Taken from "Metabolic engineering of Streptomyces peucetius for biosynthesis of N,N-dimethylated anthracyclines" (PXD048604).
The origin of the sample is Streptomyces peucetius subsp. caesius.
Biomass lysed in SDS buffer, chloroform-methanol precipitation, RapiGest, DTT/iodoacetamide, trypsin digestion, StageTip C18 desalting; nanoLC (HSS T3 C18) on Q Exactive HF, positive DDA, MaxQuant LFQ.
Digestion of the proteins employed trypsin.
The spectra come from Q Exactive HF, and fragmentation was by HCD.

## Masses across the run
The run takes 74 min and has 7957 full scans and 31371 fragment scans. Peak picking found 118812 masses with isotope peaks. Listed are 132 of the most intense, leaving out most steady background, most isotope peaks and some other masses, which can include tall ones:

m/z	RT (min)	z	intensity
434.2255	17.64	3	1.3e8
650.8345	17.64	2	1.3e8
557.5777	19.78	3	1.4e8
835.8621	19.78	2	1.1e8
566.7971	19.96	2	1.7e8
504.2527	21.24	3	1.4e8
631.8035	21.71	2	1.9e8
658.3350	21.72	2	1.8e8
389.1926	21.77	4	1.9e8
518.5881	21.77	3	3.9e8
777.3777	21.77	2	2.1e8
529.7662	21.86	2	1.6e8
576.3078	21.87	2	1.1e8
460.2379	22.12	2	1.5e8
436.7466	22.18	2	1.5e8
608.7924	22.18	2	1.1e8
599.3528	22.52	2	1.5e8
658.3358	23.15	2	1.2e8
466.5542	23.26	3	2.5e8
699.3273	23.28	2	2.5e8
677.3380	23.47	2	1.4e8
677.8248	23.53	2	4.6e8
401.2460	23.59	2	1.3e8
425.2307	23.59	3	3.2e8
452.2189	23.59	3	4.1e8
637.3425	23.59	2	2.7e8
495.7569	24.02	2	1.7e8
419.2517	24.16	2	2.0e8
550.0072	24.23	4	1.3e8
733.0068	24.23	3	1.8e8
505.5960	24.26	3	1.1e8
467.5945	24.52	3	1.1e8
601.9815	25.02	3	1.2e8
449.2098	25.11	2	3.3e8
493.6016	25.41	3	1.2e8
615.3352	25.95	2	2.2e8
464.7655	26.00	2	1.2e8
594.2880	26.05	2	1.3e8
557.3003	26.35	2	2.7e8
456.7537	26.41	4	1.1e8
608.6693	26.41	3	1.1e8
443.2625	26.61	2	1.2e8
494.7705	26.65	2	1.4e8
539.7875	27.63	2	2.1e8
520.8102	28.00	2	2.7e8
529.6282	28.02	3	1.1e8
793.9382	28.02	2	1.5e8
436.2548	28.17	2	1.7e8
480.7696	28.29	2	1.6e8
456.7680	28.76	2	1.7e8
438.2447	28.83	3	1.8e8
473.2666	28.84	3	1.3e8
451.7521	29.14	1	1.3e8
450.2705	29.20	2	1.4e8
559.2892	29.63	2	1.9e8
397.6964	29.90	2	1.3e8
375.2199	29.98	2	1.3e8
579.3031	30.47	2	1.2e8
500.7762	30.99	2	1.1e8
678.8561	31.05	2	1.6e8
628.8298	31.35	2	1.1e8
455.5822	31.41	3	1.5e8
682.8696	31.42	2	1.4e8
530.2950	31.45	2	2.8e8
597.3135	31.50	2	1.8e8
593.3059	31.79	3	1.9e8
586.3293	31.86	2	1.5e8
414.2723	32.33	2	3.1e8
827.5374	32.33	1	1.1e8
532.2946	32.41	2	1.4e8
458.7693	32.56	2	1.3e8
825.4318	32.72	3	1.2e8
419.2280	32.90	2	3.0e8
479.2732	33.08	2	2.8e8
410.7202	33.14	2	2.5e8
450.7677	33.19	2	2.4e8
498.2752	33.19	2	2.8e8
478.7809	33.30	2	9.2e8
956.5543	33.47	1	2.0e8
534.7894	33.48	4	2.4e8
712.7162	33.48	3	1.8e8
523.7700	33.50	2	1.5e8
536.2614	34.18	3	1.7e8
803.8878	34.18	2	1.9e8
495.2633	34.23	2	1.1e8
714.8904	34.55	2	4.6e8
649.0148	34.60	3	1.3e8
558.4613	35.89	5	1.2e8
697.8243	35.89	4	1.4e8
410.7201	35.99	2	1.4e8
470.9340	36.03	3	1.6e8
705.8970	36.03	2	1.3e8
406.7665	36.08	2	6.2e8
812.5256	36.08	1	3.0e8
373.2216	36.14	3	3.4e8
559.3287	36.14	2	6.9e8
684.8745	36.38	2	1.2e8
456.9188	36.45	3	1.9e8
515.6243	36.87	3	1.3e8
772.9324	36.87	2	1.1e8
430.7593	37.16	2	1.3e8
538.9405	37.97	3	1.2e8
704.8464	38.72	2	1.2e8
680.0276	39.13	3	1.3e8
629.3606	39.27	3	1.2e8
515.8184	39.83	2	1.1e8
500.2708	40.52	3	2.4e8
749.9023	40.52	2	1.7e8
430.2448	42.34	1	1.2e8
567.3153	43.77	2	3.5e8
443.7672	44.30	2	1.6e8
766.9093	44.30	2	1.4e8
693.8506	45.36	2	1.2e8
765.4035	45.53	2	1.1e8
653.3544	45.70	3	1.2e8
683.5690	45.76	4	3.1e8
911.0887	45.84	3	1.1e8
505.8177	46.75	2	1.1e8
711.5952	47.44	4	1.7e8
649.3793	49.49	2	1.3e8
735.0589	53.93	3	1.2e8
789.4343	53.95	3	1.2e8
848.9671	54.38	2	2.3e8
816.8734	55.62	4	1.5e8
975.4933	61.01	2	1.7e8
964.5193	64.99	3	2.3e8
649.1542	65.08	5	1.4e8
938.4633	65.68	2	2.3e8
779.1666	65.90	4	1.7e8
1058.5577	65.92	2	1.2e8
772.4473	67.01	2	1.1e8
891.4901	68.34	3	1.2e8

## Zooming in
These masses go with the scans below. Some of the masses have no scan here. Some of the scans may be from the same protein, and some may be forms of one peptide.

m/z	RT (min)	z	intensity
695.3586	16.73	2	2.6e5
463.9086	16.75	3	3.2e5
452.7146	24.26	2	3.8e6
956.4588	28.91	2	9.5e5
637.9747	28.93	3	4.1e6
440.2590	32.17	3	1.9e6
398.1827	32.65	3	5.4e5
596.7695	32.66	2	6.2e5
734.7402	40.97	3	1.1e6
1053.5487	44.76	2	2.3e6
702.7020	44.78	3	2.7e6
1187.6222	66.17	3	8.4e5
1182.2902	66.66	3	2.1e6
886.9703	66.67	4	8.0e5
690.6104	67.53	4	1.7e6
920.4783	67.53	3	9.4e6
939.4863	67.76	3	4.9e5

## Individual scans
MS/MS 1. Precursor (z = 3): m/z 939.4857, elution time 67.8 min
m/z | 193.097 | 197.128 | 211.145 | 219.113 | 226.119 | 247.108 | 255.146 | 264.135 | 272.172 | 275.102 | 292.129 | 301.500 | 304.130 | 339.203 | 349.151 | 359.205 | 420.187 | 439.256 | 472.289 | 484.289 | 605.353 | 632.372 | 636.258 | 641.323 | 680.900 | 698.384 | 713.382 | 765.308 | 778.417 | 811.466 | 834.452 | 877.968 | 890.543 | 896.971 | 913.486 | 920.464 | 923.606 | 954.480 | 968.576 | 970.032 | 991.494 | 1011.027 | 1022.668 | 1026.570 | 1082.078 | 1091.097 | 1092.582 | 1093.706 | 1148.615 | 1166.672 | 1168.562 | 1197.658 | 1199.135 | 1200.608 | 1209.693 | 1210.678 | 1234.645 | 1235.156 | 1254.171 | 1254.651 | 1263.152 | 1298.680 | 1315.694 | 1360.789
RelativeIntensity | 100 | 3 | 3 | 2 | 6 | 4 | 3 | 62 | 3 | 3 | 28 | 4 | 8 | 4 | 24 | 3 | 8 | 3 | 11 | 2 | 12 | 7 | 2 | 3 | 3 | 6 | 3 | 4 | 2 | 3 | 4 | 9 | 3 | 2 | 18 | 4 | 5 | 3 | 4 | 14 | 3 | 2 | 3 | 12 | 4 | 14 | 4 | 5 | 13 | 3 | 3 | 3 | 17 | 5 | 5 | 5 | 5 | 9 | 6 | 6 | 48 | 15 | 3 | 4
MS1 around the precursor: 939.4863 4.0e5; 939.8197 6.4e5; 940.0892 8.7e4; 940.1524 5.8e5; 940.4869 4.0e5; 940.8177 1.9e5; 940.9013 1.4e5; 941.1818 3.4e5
Top candidate: (cam)-YAGATDELLASLETDLERLPEISPR
ID confidence: 0.85
Annotation:
193.097: a1
264.135: a2
1263.152: y23++
292.129: b2
349.151: b3
913.486: y16++
1199.135: y21++
1298.680: y24++
1091.097: y19++
970.032: y17++
1148.615: y20++
1026.570: y18++
605.353: y10++
472.289: y4
1235.156: y22++ 13C
877.968: y15++
420.187: b4
698.384: y6
1254.651: y23-NH3++
1254.171: y23-H2O++
1209.693: y10
1234.645: y22++
834.452: y14++
765.308: b7
1082.078: y19-H2O++
211.145: internal LP
713.382: y12++
272.172: y2
811.466: y7
255.146: y2-NH3
359.205: y3
484.289: y8++
636.258: b6

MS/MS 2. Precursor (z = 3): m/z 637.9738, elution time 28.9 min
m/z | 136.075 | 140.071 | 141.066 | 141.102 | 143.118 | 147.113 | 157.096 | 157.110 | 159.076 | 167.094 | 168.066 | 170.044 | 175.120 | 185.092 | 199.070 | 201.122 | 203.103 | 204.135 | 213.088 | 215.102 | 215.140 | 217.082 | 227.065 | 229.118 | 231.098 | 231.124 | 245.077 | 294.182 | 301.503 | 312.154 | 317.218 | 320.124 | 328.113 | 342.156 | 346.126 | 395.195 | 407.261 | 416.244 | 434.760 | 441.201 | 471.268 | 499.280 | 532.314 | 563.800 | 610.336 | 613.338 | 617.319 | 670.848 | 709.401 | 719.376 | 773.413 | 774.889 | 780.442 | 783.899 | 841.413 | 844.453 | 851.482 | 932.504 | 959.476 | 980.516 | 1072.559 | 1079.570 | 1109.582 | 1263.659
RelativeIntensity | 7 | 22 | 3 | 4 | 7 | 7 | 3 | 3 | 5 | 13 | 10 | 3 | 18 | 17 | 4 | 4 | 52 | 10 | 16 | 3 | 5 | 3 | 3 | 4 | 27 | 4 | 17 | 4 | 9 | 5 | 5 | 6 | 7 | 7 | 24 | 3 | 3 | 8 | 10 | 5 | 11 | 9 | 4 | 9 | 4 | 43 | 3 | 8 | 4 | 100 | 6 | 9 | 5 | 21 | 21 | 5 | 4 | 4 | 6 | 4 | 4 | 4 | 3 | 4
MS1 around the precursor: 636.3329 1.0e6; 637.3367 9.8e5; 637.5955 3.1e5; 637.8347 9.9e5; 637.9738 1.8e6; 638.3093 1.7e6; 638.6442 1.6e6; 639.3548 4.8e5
Top candidate: TEDEPDVEEAAVRPAQR
ID confidence: 0.99
Annotation:
719.376: y13++
203.103: a2
613.338: y11++
231.098: b2
346.126: b3
783.899: y14++
841.413: y15++
175.120: y1
245.077: internal ED
213.088: b2-H2O
471.268: y4
434.760: y8++
774.889: y14-H2O++
563.800: y10++
499.280: y9++
670.848: y12++
328.113: b3-H2O
780.442: y7-NH3
312.154: internal PDV
441.201: internal EPDV
229.118: internal VE
201.122: internal VE-CO
610.336: y5-NH3
851.482: y8-NH3
217.082: internal ED-CO
1109.582: y10-NH3
227.065: internal ED-H2O
157.110: y1-H2O
215.102: internal DV

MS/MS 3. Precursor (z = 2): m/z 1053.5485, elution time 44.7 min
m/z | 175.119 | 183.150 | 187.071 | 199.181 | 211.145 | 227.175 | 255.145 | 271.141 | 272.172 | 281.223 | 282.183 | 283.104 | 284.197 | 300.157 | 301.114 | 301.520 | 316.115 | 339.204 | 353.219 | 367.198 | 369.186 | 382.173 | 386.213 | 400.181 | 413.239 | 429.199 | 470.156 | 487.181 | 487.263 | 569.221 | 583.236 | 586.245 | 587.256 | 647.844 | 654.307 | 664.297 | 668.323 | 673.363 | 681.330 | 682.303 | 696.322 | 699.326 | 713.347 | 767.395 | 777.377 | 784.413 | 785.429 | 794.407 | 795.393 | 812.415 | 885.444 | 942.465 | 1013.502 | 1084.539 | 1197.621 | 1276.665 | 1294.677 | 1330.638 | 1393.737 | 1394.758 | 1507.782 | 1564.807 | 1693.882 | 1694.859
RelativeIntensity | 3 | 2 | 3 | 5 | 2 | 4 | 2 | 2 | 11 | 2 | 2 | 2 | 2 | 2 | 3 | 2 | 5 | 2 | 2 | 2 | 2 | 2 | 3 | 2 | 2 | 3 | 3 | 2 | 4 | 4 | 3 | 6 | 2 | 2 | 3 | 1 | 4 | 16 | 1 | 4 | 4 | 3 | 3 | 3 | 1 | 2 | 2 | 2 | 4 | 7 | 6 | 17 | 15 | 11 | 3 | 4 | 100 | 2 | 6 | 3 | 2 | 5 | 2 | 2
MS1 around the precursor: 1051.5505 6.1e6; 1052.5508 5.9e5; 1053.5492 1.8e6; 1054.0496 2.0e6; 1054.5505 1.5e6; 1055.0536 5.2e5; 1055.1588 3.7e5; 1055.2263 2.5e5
Top candidate: LIGEEGNVPLAAGPDSVTNPR
ID confidence: 0.99
Annotation:
1294.677: y13
942.465: y9
673.363: y6
1013.502: y10
272.172: y2
1084.539: y11
812.415: b8
885.444: y8
1393.737: y14
199.181: a2
1564.807: y16
316.115: internal GEE
795.393: b8-NH3
487.263: y4
696.322: b7-NH3
227.175: b2
1276.665: y13-H2O
1197.621: y12
187.071: internal GE
301.114: internal EGN
386.213: y3
175.119: y1
429.199: internal IGEE
713.347: b7
282.183: internal PLA
300.157: internal IGE
400.181: internal EGNV
283.104: internal EGN-H2O
794.407: b8-H2O
271.141: internal GNV
353.219: internal PLAA
1507.782: y15
284.197: b3
413.239: b4
255.145: y2-NH3
647.844: y13++
369.186: y3-NH3
183.150: internal PL-CO
211.145: internal PL

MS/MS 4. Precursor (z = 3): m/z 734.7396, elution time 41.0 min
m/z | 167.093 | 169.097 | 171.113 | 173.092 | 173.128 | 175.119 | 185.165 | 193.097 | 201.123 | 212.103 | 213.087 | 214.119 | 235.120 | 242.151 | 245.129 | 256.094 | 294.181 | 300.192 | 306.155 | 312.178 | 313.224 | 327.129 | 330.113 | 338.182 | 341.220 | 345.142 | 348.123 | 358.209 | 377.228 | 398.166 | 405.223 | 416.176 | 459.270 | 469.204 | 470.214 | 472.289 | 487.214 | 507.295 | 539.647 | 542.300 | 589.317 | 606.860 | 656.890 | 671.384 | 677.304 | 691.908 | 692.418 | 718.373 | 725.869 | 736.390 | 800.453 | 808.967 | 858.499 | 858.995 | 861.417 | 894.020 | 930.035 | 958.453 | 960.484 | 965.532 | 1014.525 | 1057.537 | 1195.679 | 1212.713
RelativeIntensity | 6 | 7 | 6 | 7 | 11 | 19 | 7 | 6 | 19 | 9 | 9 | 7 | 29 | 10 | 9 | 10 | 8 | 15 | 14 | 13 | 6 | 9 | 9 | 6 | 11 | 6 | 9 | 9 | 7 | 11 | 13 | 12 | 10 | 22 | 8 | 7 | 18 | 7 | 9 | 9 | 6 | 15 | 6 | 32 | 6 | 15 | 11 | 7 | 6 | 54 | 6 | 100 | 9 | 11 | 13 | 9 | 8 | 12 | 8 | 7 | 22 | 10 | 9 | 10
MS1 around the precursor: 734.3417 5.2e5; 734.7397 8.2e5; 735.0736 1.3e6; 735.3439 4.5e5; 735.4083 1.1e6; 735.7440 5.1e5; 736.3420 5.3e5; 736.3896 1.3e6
Top candidate: N(deam)GTAAAVPHAVPTATTLRPLSR
ID confidence: 0.90
Annotation:
808.967: y15++
469.204: b6-H2O
175.119: y1
487.214: b6
691.908: y13++
606.860: y11++
306.155: internal PHA
405.223: internal AVPH
416.176: b5
398.166: b5-H2O
858.995: y16++ 13C
256.094: b3-H2O
1212.713: y11
242.151: internal AAV
894.020: y17++
358.209: y3-NH3
858.499: y16++
327.129: b4-H2O
1195.679: y11-NH3
214.119: internal AAA
472.289: y4
800.453: y15-NH3++
345.142: b4

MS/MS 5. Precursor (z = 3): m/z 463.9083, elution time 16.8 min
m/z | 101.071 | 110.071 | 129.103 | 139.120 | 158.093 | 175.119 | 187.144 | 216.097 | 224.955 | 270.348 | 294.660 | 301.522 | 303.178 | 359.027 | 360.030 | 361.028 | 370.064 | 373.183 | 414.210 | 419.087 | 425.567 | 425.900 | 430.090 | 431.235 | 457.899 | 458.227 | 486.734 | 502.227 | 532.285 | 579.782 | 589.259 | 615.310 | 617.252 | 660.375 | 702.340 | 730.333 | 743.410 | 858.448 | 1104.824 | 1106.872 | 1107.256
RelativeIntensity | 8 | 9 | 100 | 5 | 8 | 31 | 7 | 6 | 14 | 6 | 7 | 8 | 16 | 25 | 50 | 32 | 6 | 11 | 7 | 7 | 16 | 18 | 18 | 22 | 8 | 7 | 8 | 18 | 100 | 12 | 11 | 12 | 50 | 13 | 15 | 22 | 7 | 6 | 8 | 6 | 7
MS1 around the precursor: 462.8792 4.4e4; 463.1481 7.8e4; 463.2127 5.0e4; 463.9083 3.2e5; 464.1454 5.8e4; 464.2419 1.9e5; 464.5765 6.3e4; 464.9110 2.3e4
Top candidate: DTRDELKTQQR
ID confidence: 0.99
Annotation:
532.285: y4
617.252: b5
175.119: y1
431.235: y3
730.333: b6
425.900: y10+++ 13C
502.227: internal TRDE
425.567: y10+++
303.178: y2
702.340: a6
660.375: y5
373.183: b3
589.259: a5
158.093: y1-NH3
101.071: Imm-Q
457.899: parent-H2O+++
458.227: parent-NH3+++
414.210: y3-NH3
858.448: b7

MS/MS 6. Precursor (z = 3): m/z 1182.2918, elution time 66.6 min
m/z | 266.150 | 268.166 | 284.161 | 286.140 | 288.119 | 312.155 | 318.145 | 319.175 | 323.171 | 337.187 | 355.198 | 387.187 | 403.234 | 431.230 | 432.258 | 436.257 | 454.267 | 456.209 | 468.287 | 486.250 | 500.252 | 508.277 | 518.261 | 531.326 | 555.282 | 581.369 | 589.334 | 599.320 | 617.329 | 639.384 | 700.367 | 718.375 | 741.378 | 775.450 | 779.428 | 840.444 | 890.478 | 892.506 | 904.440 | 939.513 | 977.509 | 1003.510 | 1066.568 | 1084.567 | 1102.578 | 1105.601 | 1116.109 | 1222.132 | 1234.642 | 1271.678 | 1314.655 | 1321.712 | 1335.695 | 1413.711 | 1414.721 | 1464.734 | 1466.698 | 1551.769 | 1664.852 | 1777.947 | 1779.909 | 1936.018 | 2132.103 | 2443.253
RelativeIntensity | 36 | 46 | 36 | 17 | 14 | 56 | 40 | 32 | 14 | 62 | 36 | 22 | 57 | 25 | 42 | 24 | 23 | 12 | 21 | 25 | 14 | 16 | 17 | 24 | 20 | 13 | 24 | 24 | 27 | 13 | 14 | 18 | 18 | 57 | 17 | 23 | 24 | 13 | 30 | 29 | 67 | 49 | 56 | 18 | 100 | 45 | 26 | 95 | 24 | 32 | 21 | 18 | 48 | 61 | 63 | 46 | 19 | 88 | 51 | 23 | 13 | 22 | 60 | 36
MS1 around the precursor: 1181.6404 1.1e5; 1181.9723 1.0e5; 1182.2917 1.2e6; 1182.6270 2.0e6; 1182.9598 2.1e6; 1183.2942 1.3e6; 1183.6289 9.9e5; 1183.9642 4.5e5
Top candidate: YPGLSVTGEVVPDVPVSALLSETEKSDMLVLGSR
ID confidence: 0.99
Annotation:
1102.578: b11
1222.132: y23++
1551.769: y14
977.509: y9
1414.721: b14 13C
1413.711: b14
2132.103: y20
775.450: y7
403.234: a4
1066.568: y20++
312.155: internal VPD
1664.852: y15
1003.510: b10
1335.695: y12
1464.734: y13
268.166: internal PGL
1105.601: y10
432.258: y4
318.145: b3
284.161: internal PVS
2443.253: y23
266.150: internal PVS-H2O
355.198: internal PGLS
1271.678: y24++
319.175: y3
904.440: b9
617.329: b6
1116.109: y21++
431.230: b4
890.478: y8
599.320: b6-H2O
531.326: y5
1234.642: y11
589.334: a6
1777.947: y16
454.267: internal PGLSV
1936.018: y18
387.187: internal VTGE
1314.655: b13
1084.567: b11-H2O
718.375: b7
286.140: internal GEV
518.261: b5
508.277: internal PDVPV
500.252: b5-H2O
288.119: internal TGE
700.367: b7-H2O
581.369: internal PVSALL

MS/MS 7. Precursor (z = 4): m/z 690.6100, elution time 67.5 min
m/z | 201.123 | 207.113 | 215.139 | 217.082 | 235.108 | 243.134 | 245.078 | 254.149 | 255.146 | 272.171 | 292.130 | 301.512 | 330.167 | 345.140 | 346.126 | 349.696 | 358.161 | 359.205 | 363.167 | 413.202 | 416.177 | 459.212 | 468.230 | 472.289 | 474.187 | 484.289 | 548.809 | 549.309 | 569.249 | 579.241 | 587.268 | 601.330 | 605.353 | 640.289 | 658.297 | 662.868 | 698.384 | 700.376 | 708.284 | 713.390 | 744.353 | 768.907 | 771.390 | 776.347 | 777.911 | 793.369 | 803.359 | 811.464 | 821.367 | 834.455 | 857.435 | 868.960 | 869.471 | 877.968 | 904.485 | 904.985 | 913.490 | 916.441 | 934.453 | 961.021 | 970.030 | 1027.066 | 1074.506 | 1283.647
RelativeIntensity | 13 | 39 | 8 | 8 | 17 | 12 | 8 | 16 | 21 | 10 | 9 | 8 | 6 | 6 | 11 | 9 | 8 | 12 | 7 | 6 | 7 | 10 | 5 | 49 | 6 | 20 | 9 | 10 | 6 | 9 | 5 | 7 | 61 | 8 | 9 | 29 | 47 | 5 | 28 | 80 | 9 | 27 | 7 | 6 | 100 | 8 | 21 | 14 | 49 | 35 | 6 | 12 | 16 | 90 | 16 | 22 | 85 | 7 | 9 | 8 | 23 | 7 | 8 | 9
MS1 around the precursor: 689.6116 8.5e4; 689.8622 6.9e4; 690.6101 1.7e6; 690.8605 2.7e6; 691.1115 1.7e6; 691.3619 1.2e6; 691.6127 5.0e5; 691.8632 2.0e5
Compared with scan 1, the neutral mass is about 57.02 Da lighter. Shared peaks include scan 1's y7, y8++, y10++, y12++, y14++, y15++, y16++ and y17++. Shifted by that mass: that scan's b2 to 235.108, b3 to 292.130, b4 to 363.167, b6 to 579.241, b7 to 708.284.
Top candidate: YAGATDELLASLETDLERLPEISPR
ID confidence: 0.99
Annotation:
777.911: y13++
877.968: y15++
913.490: y16++
713.390: y12++
605.353: y10++
472.289: y4
821.367: b8
698.384: y6
207.113: a2
834.455: y14++
662.868: y11++
708.284: b7
768.907: y13-H2O++
970.030: y17++
904.985: y16-H2O++ 13C
255.146: y2-NH3
803.359: b8-H2O
484.289: y8++
235.108: b2
904.485: y16-H2O++
811.464: y7
201.123: internal SL
359.205: y3
868.960: y15-H2O++
243.134: internal EL
346.126: internal TDE
549.309: y9++ 13C
272.171: y2
459.212: internal TDEL
292.130: b3
349.696: y6++
579.241: b6
934.453: b9
548.809: y9++
358.161: internal DEL
245.078: internal DE
217.082: internal TD
1074.506: b11-H2O
215.139: internal EL-CO
961.021: y17-H2O++
793.369: a8
601.330: y5
916.441: b9-H2O
363.167: b4
345.140: internal GATD
330.167: internal SLE

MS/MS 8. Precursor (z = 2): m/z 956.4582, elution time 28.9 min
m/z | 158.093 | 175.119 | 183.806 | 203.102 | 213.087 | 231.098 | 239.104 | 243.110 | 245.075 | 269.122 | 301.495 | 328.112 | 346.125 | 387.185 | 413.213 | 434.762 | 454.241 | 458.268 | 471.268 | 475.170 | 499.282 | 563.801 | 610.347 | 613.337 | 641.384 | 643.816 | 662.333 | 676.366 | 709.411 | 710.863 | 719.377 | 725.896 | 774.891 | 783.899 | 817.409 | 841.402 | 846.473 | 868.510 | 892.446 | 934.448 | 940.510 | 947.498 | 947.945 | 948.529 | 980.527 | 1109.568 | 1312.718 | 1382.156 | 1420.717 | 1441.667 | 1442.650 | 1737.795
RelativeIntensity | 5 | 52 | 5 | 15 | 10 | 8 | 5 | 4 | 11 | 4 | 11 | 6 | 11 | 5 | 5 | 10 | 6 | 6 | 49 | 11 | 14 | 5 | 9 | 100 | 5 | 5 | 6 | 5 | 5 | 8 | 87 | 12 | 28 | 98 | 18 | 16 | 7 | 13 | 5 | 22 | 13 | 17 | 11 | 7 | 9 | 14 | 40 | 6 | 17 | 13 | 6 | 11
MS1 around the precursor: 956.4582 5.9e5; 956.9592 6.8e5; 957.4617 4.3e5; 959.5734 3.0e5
The same neutral mass as scan 2, at another charge and at about the same time. Shared peaks include scan 2's y1, y4, y8++, y9++, y10++, y11++, y13++ and y14++.
Top candidate: TEDEPDVEEAAVRPAQR
ID confidence: 0.99
Annotation:
613.337: y11++
783.899: y14++
719.377: y13++
175.119: y1
471.268: y4
774.891: y14-H2O++
1420.717: y13-NH3
203.102: a2
499.282: y9++
1109.568: y10-NH3
868.510: y8
346.125: b3
1737.795: b16
947.945: parent-NH3++
475.170: b4
213.087: b2-H2O
434.762: y8++
610.347: y5-NH3
980.527: y9-NH3
710.863: y13-NH3++
231.098: b2
328.112: b3-H2O
662.333: y12-NH3++
454.241: y4-NH3
563.801: y10++
709.411: y6-NH3
158.093: y1-NH3

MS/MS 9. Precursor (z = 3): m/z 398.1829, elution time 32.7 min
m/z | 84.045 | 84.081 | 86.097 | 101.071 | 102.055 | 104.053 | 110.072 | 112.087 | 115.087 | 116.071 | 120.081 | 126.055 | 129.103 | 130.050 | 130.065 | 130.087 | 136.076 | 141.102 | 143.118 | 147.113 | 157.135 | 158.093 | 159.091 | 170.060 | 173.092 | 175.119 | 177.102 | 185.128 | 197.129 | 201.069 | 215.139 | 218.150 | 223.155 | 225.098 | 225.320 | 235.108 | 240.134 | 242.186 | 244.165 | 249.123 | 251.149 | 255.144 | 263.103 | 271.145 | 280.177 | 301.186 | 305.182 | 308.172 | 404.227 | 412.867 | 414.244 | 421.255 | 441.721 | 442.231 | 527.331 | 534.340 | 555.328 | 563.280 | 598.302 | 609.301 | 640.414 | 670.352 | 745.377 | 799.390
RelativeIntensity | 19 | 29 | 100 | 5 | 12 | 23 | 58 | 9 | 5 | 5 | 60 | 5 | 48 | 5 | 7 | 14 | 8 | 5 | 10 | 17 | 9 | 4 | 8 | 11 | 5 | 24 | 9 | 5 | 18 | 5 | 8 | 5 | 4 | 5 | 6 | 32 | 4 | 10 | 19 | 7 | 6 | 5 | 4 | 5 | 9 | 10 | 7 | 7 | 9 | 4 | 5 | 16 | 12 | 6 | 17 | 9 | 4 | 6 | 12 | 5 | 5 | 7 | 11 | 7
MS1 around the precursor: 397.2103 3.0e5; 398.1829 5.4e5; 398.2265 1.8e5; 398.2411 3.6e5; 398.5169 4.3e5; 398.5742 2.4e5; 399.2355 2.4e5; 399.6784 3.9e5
Top candidate: MDFEDLHSAK
ID confidence: 0.90
Annotation:
86.097: Imm-L/I
120.081: Imm-F
110.072: Imm-H
129.103: y1-H2O
84.081: Imm-K-NH3
104.053: Imm-M
84.045: Imm-E-H2O
147.113: y1
130.087: y1-NH3
102.055: Imm-E
799.390: y7
670.352: y6
305.182: y3
218.150: y2
555.328: y5

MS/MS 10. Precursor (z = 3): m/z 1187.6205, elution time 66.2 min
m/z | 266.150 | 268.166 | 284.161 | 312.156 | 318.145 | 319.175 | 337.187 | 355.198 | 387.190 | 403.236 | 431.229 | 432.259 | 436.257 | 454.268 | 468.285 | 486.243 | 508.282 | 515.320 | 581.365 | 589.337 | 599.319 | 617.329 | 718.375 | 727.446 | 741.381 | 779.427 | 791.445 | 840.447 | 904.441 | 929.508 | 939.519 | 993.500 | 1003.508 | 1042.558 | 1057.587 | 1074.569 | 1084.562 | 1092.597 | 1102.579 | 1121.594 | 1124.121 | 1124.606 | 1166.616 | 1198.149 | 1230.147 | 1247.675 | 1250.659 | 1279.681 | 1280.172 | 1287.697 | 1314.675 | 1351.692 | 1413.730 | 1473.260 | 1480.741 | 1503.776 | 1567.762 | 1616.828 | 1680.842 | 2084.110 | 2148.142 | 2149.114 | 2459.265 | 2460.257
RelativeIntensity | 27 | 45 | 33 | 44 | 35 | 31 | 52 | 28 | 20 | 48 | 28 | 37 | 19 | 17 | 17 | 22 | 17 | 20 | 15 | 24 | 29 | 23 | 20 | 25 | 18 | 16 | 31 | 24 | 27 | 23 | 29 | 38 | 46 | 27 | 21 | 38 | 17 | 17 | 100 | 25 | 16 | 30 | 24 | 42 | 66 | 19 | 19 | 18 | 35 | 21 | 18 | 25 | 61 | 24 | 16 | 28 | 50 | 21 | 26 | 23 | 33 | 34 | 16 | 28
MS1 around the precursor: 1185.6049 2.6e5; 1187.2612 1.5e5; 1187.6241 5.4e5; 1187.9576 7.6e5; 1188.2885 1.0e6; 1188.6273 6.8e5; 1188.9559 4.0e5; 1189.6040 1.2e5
Relative to scan 6, the neutral mass is about 15.99 Da heavier. The peaks in common include scan 6's b7, b9, b10, b11, b13, b14, y3 and y4. Moved by the same mass: scan 6's y7 to 791.445, y9 to 993.500, y10 to 1121.594, y12 to 1351.692, y13 to 1480.741.
Top candidate: YPGLSVTGEVVPDVPVSALLSETEKSDM(ox)LVLGSR
ID confidence: 0.98
Annotation:
1102.579: b11
1230.147: y23++
1413.730: b14
1567.762: y14
403.236: a4
1003.508: b10
268.166: internal PGL
312.156: internal VPD
993.500: y9
1074.569: y20++
432.259: y4
318.145: b3
1280.172: y24++ 13C
284.161: internal PVS
2148.142: y20
319.175: y3
791.445: y7
599.319: b6-H2O
355.198: internal PGLS
2460.257: y23 13C
431.229: b4
904.441: b9
266.150: internal PVS-H2O
1680.842: y15
1121.594: y10
727.446: y7-CH4SO
1351.692: y12
589.337: a6
617.329: b6
929.508: y9-CH4SO
1287.697: y12-CH4SO
718.375: b7
387.190: internal VTGE
1247.675: y24-CH4SO++
1250.659: y11
1314.675: b13
1279.681: y24++
468.285: internal PVSAL
1084.562: b11-H2O
454.268: internal PGLSV
2459.265: y23
1124.121: y21++
1480.741: y13
581.365: internal PVSALL

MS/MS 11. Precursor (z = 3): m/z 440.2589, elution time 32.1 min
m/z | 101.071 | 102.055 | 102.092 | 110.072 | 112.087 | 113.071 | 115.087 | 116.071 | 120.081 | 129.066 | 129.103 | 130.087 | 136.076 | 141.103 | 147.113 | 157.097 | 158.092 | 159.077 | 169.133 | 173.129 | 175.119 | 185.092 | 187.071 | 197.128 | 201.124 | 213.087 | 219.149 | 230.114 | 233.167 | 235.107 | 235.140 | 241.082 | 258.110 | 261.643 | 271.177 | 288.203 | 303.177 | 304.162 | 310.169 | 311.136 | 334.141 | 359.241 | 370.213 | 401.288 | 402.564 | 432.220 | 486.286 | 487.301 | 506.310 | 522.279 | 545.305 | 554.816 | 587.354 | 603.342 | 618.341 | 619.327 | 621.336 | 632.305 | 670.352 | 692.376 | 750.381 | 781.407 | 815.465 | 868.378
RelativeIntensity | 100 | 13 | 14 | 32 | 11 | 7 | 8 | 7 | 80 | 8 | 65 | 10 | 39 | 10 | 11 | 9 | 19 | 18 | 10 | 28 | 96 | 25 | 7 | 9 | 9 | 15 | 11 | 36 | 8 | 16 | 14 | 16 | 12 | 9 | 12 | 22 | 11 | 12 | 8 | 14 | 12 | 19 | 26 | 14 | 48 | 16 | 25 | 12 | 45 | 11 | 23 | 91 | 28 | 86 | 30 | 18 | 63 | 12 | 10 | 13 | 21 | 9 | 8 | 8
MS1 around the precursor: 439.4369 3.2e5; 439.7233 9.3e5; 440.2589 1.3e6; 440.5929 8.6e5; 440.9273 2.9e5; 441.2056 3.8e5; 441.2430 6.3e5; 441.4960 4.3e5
Top candidate: IPHRIDGELLR
ID confidence: 0.98
Annotation:
175.119: y1
554.816: y9++
603.342: y10++
402.564: y10+++
110.072: Imm-H
587.354: y5
370.213: y9+++
486.286: y8++
288.203: y2
158.092: y1-NH3
401.288: y3
102.055: Imm-E
271.177: y2-NH3
112.087: Imm-R-NH3
522.279: internal HRID
815.465: y7

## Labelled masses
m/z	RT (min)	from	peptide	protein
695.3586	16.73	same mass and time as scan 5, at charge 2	DTRDELKTQQR	AG2 protein (A0ABY6IFQ6)
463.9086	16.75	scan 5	DTRDELKTQQR	AG2 protein (A0ABY6IFQ6)
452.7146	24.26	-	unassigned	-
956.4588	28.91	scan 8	TEDEPDVEEAAVRPAQR	-
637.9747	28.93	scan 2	TEDEPDVEEAAVRPAQR	-
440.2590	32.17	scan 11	IPHRIDGELLR	NYN domain-containing protein (A0ABY6I4D2)
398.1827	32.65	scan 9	MDFEDLHSAK	AG2 protein (A0ABY6IFQ6)
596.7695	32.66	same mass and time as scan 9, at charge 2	MDFEDLHSAK	AG2 protein (A0ABY6IFQ6)
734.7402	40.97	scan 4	N(deam)GTAAAVPHAVPTATTLRPLSR	-
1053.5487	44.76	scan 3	LIGEEGNVPLAAGPDSVTNPR	-
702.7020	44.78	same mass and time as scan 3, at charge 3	LIGEEGNVPLAAGPDSVTNPR	-
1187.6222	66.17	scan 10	YPGLSVTGEVVPDVPVSALLSETEKSDM(ox)LVLGSR	-
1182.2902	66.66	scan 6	YPGLSVTGEVVPDVPVSALLSETEKSDMLVLGSR	-
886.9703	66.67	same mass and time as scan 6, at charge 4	YPGLSVTGEVVPDVPVSALLSETEKSDMLVLGSR	-
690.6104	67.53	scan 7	YAGATDELLASLETDLERLPEISPR	-
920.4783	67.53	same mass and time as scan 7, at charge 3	YAGATDELLASLETDLERLPEISPR	-
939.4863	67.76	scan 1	(cam)-YAGATDELLASLETDLERLPEISPR	-

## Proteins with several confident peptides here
- Scans 5 and 9: 2 peptides of AG2 protein (OGH68_27095, A0ABY6IFQ6). These scans cover residues 1-10 and 83-93 of its 758 residues.